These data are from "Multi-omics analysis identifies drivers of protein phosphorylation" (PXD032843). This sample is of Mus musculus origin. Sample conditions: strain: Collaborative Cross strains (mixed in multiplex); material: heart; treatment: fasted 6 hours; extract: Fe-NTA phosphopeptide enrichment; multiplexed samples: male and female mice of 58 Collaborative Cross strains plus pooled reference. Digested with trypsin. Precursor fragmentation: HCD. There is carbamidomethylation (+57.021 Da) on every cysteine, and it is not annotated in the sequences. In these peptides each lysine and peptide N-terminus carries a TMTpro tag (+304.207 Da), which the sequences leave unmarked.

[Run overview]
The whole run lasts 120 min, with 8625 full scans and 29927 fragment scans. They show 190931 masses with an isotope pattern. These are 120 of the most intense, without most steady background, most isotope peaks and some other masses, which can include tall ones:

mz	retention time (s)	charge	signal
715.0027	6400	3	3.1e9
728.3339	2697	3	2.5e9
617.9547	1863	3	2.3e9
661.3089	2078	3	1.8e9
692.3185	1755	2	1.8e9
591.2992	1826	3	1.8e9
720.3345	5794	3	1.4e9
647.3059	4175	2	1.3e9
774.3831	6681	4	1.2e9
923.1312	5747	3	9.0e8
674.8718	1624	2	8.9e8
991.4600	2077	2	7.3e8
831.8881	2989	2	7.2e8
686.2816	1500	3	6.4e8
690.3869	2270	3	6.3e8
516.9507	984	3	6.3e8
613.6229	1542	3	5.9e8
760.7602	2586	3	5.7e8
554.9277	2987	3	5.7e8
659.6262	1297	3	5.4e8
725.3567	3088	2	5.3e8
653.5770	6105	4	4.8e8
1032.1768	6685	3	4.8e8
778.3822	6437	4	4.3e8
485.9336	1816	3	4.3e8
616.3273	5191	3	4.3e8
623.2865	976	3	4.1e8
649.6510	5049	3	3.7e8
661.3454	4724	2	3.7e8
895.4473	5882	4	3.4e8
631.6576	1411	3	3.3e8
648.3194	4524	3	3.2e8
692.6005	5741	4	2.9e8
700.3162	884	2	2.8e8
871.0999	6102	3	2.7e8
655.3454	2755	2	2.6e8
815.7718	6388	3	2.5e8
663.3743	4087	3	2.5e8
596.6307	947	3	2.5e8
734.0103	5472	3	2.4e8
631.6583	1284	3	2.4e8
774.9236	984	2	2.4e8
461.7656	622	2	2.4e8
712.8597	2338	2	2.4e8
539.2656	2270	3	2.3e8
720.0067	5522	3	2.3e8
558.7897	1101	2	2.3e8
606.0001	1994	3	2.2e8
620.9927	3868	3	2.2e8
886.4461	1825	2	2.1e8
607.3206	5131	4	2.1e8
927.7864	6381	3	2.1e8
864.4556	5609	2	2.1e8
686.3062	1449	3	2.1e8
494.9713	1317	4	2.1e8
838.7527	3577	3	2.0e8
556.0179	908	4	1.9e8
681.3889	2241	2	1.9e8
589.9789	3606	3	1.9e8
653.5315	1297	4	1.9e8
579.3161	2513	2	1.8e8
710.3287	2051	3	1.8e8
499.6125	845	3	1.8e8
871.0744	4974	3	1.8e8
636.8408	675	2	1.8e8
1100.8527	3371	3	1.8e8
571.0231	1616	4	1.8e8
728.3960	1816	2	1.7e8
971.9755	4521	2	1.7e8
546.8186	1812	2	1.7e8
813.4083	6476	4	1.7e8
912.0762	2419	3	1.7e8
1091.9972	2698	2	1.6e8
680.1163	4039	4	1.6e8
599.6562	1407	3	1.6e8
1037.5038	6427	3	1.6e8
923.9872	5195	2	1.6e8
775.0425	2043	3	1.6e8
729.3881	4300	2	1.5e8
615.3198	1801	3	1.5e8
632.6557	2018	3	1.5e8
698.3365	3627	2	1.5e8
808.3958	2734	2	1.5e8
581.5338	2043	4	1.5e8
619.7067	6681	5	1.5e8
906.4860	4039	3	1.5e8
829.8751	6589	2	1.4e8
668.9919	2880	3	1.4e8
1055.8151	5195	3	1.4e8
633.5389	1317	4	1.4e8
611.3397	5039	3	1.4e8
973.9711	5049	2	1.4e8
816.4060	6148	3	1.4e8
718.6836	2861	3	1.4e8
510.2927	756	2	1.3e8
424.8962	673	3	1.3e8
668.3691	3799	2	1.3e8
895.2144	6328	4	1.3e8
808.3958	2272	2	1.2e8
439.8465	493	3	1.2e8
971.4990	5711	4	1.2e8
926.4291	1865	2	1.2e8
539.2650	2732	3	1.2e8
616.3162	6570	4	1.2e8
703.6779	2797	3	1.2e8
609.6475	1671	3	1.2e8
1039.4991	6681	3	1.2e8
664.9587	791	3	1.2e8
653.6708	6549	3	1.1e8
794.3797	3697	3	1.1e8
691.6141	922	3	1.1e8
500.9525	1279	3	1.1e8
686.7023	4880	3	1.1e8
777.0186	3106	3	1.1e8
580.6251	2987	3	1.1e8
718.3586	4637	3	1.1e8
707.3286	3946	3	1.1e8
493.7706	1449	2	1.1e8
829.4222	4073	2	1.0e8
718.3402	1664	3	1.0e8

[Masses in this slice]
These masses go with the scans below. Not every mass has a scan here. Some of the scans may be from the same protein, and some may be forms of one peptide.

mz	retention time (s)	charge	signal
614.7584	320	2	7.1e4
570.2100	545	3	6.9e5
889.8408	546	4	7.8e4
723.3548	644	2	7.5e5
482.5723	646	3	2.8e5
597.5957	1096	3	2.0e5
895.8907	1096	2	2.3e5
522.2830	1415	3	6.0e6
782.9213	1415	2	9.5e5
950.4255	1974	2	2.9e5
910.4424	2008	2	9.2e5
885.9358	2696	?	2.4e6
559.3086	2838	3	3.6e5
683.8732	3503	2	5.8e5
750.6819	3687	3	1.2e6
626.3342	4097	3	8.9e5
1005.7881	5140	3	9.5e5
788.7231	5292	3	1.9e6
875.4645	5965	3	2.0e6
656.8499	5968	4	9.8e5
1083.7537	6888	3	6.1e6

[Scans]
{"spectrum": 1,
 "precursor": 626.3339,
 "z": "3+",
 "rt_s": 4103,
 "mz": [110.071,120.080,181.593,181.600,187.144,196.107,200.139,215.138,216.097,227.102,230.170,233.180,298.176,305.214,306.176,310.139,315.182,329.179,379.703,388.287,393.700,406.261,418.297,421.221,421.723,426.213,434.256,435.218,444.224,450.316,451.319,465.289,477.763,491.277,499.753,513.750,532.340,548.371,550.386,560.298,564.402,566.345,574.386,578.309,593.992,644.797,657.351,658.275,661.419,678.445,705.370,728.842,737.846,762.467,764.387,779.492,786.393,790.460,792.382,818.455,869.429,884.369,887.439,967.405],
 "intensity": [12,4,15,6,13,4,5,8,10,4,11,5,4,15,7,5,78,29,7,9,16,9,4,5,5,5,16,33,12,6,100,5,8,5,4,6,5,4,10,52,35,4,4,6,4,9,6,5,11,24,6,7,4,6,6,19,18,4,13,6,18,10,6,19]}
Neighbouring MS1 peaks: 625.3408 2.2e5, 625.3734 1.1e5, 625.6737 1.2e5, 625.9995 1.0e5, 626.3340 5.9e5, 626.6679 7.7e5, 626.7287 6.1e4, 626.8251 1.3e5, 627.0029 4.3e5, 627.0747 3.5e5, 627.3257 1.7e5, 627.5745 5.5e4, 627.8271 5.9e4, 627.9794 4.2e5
Best candidate: EGS(+79.97)PETLTNLK (0.99)
Source protein: Very-long-chain (3R)-3-hydroxyacyl-CoA dehydratase 3 (Hacd3, Q8K2C9)
Peak identities: 187.144 -> int(TL-CO), 215.138 -> int(TL), 216.097 -> int(TN), 227.102 -> int(PE), 305.214 -> intact tag, 329.179 -> int(LTN), 406.261 -> a1, 434.256 -> b1, 451.319 -> y1, 491.277 -> b2, 560.298 -> b3-H3PO4, 564.402 -> y2, 657.351 -> b4-H3PO4, 658.275 -> b3, 661.419 -> y3-NH3, 678.445 -> y3, 762.467 -> y4-NH3, 779.492 -> y4, 786.393 -> b5-H3PO4, 884.369 -> b5, 887.439 -> b6-H3PO4, 967.405 -> b6-H2O

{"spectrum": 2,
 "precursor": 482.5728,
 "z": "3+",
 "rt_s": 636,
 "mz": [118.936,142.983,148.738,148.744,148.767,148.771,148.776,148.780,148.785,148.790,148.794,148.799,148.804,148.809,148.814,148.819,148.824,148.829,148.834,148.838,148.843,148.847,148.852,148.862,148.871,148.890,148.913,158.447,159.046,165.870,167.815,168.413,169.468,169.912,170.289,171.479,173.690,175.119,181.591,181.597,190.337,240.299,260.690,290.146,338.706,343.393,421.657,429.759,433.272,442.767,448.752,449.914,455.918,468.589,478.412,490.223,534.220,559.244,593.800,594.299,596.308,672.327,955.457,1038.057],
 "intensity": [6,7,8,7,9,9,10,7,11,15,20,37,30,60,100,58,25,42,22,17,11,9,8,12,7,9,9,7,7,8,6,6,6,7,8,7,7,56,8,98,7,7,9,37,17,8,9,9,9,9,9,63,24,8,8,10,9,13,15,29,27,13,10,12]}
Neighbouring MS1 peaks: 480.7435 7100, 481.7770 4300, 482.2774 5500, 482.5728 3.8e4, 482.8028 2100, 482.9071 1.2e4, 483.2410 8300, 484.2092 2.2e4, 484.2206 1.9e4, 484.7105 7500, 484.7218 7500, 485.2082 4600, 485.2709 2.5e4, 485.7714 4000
Best candidate: AGSRLS(+79.97)AEDR (0.99)
Source protein: Syntaxin-12 (Stx12, Q9ER00)
Peak identities: 175.119 -> y1, 290.146 -> y2, 338.706 -> b4^2, 429.759 -> b6-H3PO4^2, 433.272 -> b2, 449.914 -> p-H3PO4^3, 490.223 -> y4, 559.244 -> y5-H3PO4, 672.327 -> y6-H3PO4

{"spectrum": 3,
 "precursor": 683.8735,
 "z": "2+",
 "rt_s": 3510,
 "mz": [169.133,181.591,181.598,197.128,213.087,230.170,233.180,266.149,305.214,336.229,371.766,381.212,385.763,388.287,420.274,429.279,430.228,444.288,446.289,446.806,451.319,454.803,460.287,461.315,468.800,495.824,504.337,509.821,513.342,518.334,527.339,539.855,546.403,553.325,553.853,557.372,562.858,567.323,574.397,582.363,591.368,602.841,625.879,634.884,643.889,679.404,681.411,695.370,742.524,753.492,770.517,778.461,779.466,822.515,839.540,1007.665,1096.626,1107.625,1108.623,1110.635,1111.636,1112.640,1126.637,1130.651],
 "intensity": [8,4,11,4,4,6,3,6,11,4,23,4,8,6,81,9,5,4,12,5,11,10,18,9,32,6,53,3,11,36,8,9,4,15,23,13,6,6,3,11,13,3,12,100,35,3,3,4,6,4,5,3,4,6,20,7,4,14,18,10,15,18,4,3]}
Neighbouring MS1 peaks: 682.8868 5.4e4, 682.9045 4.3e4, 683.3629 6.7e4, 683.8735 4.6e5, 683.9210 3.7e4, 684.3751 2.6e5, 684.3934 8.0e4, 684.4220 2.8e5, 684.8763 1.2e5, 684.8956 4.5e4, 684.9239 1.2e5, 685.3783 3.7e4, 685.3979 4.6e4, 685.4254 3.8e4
Best candidate: RLPVS(+79.97)PVAGS (0.98)
Source protein: U3 small nucleolar RNA-interacting protein 2 (Rrp9, Q91WM3)
Peak identities: 169.133 -> int(PV-CO), 197.128 -> int(PV), 305.214 -> intact tag, 420.274 -> b5-H3PO4^2, 430.228 -> y5, 461.315 -> b1, 468.800 -> b6-H3PO4^2, 518.334 -> b7-H3PO4^2, 546.403 -> a2, 553.853 -> b8-H3PO4^2, 557.372 -> b2-NH3, 567.323 -> b7^2, 574.397 -> b2, 582.363 -> b9-H3PO4^2, 602.841 -> b8^2, 634.884 -> p-H3PO4^2, 695.370 -> y8-H3PO4, 742.524 -> a4, 753.492 -> b4-NH3, 770.517 -> b4, 839.540 -> b5-H3PO4

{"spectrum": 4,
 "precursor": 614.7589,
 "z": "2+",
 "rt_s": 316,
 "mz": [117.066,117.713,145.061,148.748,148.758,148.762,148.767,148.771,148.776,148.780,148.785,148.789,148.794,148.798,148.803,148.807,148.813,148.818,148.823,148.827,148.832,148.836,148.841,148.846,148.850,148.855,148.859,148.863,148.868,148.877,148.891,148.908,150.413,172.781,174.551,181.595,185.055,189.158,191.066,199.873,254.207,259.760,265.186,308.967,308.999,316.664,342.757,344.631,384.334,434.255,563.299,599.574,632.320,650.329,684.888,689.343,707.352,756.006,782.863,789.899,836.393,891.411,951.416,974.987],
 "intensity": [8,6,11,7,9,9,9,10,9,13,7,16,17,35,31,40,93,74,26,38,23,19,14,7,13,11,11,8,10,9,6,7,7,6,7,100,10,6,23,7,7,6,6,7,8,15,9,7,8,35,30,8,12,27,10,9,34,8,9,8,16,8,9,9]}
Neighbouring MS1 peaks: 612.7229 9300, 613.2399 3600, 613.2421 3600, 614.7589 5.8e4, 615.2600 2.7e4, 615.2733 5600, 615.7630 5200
Best candidate: not identified

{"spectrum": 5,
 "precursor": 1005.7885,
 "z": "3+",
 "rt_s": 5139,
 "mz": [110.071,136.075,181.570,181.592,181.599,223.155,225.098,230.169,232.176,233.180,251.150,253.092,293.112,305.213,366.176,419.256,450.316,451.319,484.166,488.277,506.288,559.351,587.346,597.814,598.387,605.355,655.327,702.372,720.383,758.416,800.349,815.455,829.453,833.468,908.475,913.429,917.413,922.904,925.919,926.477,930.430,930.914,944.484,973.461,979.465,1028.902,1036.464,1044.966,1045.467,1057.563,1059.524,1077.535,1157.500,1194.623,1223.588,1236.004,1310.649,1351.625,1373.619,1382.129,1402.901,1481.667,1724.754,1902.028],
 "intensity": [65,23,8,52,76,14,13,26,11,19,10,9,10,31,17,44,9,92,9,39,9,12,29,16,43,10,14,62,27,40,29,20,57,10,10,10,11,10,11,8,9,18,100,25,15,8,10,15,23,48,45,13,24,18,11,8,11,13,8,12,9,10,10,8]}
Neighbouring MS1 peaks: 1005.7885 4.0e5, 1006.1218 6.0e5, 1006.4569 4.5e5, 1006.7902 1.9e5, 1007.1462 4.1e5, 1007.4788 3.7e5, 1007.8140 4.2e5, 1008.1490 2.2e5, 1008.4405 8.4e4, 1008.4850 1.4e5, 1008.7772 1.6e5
Best candidate: NS(+79.97)VDLEDYEEQDHLDACFK (0.99)
Source protein: Lysine-specific demethylase PHF2 (Phf2, Q9WTU0)
Peak identities: 110.071 -> immonium H, 136.075 -> immonium Y, 223.155 -> int(HL-CO), 225.098 -> int(DH-CO), 251.150 -> int(HL), 253.092 -> int(DH), 293.112 -> int(YE), 305.213 -> intact tag, 366.176 -> int(DHL), 419.256 -> b1, 451.319 -> y1, 488.277 -> b2-H3PO4, 587.346 -> b3-H3PO4, 597.814 -> y7^2, 598.387 -> y2, 655.327 -> y8^2, 702.372 -> b4-H3PO4, 758.416 -> y3, 800.349 -> b4, 815.455 -> b5-H3PO4, 829.453 -> y4, 913.429 -> b5, 926.477 -> y5-H2O, 930.914 -> b13-H3PO4^2, 944.484 -> y5, 1044.966 -> b15-H3PO4^2, 1045.467 -> b15-H3PO4^2+i, 1057.563 -> y6, 1059.524 -> b7-H3PO4, 1157.500 -> b7, 1194.623 -> y7, 1351.625 -> b9-H3PO4

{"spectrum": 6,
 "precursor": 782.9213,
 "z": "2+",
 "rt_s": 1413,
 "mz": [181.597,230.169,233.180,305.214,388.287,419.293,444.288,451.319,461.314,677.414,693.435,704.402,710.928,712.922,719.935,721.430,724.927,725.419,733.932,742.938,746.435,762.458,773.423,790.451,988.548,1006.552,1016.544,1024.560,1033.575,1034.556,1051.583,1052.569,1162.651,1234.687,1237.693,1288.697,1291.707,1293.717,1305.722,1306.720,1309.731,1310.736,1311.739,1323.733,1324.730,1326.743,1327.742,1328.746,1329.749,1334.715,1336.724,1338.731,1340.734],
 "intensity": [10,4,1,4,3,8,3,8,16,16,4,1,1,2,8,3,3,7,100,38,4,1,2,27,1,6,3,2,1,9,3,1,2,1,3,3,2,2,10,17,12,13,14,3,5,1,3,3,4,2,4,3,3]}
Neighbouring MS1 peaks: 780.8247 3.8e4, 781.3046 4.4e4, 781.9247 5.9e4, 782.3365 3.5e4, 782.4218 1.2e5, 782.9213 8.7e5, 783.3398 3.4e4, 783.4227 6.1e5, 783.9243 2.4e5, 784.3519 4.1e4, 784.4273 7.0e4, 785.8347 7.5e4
Best candidate: RPYS(+79.97)PEK (0.95)
Source protein: Nuclear cap-binding protein subunit 3 (Ncbp3, Q8BZR9)
Peak identities: 305.214 -> intact tag, 451.319 -> y1, 461.314 -> b1, 677.414 -> y3, 693.435 -> a3, 704.402 -> b3-NH3, 721.430 -> b3, 733.932 -> p-H3PO4^2, 746.435 -> y4-H3PO4, 790.451 -> b4-H3PO4, 1006.552 -> y6-H3PO4, 1016.544 -> b6-H3PO4

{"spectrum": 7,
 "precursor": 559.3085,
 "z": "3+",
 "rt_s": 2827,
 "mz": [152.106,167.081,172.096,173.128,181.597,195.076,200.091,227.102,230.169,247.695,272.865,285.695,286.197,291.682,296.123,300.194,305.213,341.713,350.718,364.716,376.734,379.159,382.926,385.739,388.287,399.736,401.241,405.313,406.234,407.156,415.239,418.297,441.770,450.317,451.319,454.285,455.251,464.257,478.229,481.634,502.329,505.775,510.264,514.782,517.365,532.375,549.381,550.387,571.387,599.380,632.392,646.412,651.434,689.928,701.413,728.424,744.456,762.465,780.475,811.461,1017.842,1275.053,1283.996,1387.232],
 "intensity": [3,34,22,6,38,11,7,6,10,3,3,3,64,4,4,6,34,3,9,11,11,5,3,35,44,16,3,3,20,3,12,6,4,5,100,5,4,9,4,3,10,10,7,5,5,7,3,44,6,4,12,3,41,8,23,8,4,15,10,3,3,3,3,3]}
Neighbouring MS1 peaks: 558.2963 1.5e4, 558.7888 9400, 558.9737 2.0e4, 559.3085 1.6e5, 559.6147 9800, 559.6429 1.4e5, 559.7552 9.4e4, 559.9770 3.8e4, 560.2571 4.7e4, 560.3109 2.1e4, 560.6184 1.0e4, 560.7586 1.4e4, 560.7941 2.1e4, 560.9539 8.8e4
Best candidate: unidentified

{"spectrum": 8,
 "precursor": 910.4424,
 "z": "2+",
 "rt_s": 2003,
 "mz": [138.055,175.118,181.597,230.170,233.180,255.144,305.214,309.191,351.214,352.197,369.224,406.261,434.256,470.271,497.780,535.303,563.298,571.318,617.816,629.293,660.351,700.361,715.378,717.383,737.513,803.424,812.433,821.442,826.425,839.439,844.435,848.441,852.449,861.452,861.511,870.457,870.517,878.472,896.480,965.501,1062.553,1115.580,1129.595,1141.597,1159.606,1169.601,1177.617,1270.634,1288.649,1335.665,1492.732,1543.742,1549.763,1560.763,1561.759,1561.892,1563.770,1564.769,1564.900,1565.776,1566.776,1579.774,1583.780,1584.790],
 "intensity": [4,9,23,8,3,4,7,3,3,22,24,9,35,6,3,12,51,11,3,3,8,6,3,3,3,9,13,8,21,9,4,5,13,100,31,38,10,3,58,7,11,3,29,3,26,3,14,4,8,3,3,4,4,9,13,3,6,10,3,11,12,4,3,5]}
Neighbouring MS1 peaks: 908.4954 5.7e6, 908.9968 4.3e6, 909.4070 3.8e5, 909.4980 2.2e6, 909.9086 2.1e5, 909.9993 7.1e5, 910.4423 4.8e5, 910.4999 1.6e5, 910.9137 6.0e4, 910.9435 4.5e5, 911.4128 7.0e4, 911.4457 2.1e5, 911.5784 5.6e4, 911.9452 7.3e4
Best candidate: EEPPS(+79.97)PVETTPPR (0.99)
Source protein: Lysine-specific demethylase PHF2 (Phf2, Q9WTU0)
Peak identities: 175.118 -> y1, 255.144 -> y2-NH3, 305.214 -> intact tag, 351.214 -> y3-H2O, 352.197 -> y3-NH3, 369.224 -> y3, 406.261 -> a1, 434.256 -> b1, 470.271 -> y4, 535.303 -> a2, 563.298 -> b2, 571.318 -> y5, 629.293 -> y11^2, 660.351 -> b3, 700.361 -> y6, 826.425 -> b5-H3PO4, 861.452 -> p-H3PO4^2, 878.472 -> y8-H2O, 896.480 -> y8, 965.501 -> y9-H3PO4, 1062.553 -> y10-H3PO4, 1159.606 -> y11-H3PO4, 1288.649 -> y12-H3PO4

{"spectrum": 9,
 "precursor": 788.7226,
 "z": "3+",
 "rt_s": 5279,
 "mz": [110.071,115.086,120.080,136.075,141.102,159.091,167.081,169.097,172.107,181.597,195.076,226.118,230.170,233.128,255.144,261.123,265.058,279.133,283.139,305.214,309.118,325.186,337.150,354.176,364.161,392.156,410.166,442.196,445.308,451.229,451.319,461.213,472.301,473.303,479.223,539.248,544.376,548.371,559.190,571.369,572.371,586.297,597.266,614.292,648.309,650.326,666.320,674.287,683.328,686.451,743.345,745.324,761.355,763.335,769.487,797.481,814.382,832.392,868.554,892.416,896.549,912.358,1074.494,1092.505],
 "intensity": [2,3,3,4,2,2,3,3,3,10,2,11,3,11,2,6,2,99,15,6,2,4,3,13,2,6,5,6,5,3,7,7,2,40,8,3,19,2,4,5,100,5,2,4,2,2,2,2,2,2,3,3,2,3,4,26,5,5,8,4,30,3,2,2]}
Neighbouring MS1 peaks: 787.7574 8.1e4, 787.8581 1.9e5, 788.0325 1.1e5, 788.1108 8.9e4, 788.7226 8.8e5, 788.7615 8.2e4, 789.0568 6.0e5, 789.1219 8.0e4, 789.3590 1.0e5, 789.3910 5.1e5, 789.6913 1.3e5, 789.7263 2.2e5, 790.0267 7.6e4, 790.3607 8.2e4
Best candidate: no reliable match

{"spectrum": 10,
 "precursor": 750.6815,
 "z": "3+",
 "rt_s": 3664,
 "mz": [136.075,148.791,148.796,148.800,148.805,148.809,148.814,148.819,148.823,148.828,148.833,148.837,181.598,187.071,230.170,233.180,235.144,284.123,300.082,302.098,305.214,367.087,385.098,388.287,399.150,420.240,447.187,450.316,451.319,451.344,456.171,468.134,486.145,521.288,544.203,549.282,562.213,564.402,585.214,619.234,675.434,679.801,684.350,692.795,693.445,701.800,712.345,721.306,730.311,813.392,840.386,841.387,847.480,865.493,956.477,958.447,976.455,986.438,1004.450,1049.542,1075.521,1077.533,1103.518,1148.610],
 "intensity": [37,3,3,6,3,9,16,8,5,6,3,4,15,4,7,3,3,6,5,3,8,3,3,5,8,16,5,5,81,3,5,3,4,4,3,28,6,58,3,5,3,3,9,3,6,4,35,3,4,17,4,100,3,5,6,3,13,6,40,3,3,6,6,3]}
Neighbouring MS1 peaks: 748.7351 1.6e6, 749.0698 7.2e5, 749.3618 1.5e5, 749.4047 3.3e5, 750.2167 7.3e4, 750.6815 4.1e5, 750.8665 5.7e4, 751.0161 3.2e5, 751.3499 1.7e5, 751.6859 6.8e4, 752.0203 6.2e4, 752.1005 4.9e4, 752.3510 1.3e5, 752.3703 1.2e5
Best candidate: DEYEYVS(+79.97)DDGELK (0.99)
Source protein: Lysine-specific demethylase PHF2 (Phf2, Q9WTU0)
Peak identities: 136.075 -> immonium Y, 187.071 -> int(GE), 302.098 -> int(DGE), 305.214 -> intact tag, 420.240 -> b1, 451.319 -> y1, 521.288 -> a2, 549.282 -> b2, 564.402 -> y2, 585.214 -> int(EYEY), 675.434 -> y3-H2O, 684.350 -> a3, 693.445 -> y3, 712.345 -> b3, 813.392 -> a4, 841.387 -> b4, 847.480 -> y5-H2O, 865.493 -> y5, 976.455 -> a5, 986.438 -> b5-H2O, 1004.450 -> b5, 1049.542 -> y7-H3PO4, 1075.521 -> a6, 1103.518 -> b6, 1148.610 -> y8-H3PO4

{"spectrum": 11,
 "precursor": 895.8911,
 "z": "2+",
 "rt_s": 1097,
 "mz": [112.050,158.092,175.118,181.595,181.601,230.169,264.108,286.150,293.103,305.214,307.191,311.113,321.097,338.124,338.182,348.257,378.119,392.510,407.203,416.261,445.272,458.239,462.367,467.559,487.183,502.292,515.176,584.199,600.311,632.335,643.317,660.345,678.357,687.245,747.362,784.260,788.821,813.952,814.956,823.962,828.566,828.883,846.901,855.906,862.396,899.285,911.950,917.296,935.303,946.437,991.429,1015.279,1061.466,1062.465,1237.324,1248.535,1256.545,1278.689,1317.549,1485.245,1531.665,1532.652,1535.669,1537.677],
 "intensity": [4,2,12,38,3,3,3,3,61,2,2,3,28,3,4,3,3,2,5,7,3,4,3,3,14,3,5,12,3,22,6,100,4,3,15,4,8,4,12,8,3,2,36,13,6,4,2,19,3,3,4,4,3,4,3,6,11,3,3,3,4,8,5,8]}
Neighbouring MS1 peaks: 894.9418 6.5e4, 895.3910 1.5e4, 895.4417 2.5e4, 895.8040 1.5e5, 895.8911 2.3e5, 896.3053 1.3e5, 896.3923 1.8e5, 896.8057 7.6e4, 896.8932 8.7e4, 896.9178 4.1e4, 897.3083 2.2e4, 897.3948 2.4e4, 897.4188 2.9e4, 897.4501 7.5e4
Best candidate: AS(+79.97)GAEEDDSELQR (0.99)
Source protein: Nuclear cap-binding protein subunit 3 (Ncbp3, Q8BZR9)
Peak identities: 158.092 -> y1-NH3, 175.118 -> y1, 286.150 -> y2-NH3, 305.214 -> intact tag, 348.257 -> a1, 416.261 -> y3, 445.272 -> b2-H3PO4, 502.292 -> b3-H3PO4, 632.335 -> y5, 747.362 -> y6, 846.901 -> p-H3PO4^2, 862.396 -> y7, 946.437 -> b7-H3PO4, 991.429 -> y8, 1061.466 -> b8-H3PO4, 1062.465 -> b8-H3PO4+i, 1248.535 -> y11, 1317.549 -> y12-H3PO4

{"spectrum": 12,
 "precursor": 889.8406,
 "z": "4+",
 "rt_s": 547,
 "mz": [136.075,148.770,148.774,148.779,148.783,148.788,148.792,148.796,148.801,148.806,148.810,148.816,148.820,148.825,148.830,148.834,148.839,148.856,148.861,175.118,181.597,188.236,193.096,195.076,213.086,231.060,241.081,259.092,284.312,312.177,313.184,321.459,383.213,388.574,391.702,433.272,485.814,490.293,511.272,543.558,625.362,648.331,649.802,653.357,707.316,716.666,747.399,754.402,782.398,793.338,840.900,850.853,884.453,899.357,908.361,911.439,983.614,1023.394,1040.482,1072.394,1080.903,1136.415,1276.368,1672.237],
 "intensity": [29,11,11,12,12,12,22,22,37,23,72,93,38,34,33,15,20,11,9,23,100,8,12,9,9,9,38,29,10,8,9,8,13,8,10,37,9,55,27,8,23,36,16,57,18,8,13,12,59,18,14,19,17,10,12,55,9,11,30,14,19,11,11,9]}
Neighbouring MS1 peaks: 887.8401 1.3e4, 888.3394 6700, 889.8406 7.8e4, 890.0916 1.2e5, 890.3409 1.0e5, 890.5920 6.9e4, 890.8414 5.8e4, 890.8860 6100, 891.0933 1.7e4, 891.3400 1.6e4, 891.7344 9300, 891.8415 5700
Best candidate: no peptide assigned

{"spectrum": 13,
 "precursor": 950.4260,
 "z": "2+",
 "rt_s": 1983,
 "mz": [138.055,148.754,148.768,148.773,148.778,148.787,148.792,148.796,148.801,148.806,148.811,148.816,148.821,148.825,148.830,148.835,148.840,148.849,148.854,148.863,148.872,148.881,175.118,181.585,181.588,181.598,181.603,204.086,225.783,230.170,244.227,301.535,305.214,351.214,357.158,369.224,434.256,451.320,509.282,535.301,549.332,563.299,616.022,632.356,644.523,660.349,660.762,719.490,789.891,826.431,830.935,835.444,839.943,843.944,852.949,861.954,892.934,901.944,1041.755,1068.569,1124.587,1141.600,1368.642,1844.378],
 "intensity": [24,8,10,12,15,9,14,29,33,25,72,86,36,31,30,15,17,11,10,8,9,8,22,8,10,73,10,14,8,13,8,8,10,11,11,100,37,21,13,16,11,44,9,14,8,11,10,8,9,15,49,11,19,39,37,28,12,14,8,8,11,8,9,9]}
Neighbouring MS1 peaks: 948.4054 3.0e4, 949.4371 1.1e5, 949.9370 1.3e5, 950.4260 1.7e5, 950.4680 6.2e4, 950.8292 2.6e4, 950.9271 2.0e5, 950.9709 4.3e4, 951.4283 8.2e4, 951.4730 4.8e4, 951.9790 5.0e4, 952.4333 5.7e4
Against scan 8, the neutral mass is about 79.97 Da heavier. Recurring here: scan 8's b1, b2, b3, y1 and y3.
Best candidate: EEPPS(+79.97)PVETT(+79.97)PPR (0.75); alternatively EEPPS(+79.97)PVET(+79.97)TPPR (0.15); alternatively EEPPSPVET(+79.97)T(+79.97)PPR (0.05)
The doubt is over which residue is modified.
Source protein: Lysine-specific demethylase PHF2 (Phf2, Q9WTU0)
Peak identities, taking the likeliest candidate: 175.118 -> y1, 305.214 -> intact tag, 351.214 -> y3-H2O, 369.224 -> y3, 434.256 -> b1, 535.301 -> a2, 563.299 -> b2, 632.356 -> a3, 660.349 -> b3, 660.762 -> y11-NH3^2, 826.431 -> b5-H3PO4

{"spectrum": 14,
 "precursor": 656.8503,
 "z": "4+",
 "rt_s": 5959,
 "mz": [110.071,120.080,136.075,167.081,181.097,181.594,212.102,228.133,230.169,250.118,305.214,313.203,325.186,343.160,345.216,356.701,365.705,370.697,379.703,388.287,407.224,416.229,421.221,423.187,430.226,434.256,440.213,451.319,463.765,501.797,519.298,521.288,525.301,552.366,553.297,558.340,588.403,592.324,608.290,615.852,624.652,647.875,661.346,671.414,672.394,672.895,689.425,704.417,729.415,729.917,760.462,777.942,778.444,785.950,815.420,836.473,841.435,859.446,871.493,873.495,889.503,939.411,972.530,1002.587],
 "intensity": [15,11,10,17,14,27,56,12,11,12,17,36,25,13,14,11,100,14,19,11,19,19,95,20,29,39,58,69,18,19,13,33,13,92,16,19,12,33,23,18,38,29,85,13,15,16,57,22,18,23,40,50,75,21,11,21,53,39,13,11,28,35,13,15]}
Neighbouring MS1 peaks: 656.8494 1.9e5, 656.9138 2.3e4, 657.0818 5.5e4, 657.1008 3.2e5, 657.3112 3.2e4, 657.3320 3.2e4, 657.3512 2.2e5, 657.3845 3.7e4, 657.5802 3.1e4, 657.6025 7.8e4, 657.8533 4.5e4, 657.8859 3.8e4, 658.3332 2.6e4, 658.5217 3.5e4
Best candidate: ESAS(+79.97)PTIPNLDLLEAHTK (0.99)
Source protein: Lysine-specific demethylase PHF2 (Phf2, Q9WTU0)
Peak identities: 110.071 -> immonium H, 212.102 -> int(PN), 228.133 -> int(NL), 305.214 -> intact tag, 325.186 -> int(IPN), 343.160 -> int(NLD), 345.216 -> y3^2, 434.256 -> b1, 440.213 -> int(PNLD), 451.319 -> y1, 501.797 -> y6^2, 521.288 -> b2, 552.366 -> y2, 553.297 -> int(PNLDL), 558.340 -> y7^2, 592.324 -> b3, 615.852 -> y8^2, 661.346 -> b4-H3PO4, 671.414 -> y3-H2O, 672.394 -> y9^2, 672.895 -> y9^2+i, 689.425 -> y3, 729.415 -> y10^2, 729.917 -> y10^2+i, 760.462 -> y4, 777.942 -> y11^2, 778.444 -> y11^2+i, 859.446 -> b6-H3PO4, 871.493 -> y5-H2O, 889.503 -> y5, 939.411 -> b6-H2O, 972.530 -> b7-H3PO4, 1002.587 -> y6

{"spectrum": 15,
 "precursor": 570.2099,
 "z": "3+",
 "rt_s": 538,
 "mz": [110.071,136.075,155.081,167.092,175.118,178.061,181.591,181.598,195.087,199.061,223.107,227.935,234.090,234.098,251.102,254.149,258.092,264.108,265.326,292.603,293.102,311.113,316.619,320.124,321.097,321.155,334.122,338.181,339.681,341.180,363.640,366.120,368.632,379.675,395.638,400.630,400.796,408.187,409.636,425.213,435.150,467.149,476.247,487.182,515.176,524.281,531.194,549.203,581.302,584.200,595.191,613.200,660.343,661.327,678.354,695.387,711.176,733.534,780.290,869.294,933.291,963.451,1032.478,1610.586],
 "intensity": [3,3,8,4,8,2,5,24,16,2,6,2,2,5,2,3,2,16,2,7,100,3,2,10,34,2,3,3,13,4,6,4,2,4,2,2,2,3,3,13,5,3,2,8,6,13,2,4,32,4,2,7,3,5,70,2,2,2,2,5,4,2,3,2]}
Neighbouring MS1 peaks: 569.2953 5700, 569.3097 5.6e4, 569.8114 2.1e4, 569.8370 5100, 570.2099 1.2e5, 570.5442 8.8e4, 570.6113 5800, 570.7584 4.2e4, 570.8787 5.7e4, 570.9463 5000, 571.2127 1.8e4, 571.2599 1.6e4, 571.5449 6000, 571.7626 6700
Best candidate: no peptide assigned

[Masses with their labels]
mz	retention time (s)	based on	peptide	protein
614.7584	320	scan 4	no label	-
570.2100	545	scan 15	no label	-
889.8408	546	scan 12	no label	-
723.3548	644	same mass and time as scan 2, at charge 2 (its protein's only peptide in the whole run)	AGSRLS(+79.97)AEDR	Stx12 (rests on one peptide)
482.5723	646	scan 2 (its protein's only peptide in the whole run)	AGSRLS(+79.97)AEDR	Stx12 (rests on one peptide)
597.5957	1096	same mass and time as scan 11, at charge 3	AS(+79.97)GAEEDDSELQR	Ncbp3
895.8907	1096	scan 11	AS(+79.97)GAEEDDSELQR	Ncbp3
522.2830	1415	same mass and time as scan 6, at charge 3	RPYS(+79.97)PEK	Ncbp3
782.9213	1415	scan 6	RPYS(+79.97)PEK	Ncbp3
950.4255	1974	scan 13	EEPPS(+79.97)PVETT(+79.97)PPR (site uncertain)	Phf2
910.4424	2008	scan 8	EEPPS(+79.97)PVETTPPR	Phf2
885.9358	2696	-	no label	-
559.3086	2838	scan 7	no label	-
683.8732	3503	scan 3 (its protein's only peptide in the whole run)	RLPVS(+79.97)PVAGS	Rrp9 (rests on one peptide)
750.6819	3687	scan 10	DEYEYVS(+79.97)DDGELK	Phf2
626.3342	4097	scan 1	EGS(+79.97)PETLTNLK	Hacd3
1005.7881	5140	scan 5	NS(+79.97)VDLEDYEEQDHLDACFK	Phf2
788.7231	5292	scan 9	no label	-
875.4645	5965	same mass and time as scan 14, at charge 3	ESAS(+79.97)PTIPNLDLLEAHTK	Phf2
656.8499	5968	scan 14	ESAS(+79.97)PTIPNLDLLEAHTK	Phf2
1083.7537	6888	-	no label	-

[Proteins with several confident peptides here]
- Scans 5, 8, 10, 13 and 14: 4 peptides of Lysine-specific demethylase PHF2 (Phf2, Q9WTU0). These scans cover residues 470-482, 533-550, 671-683 and 847-865 of its 1096 residues.
- Scans 6 and 11: 2 peptides of Nuclear cap-binding protein subunit 3 (Ncbp3, Q8BZR9). These scans cover residues 492-498 and 562-574 of its 615 residues.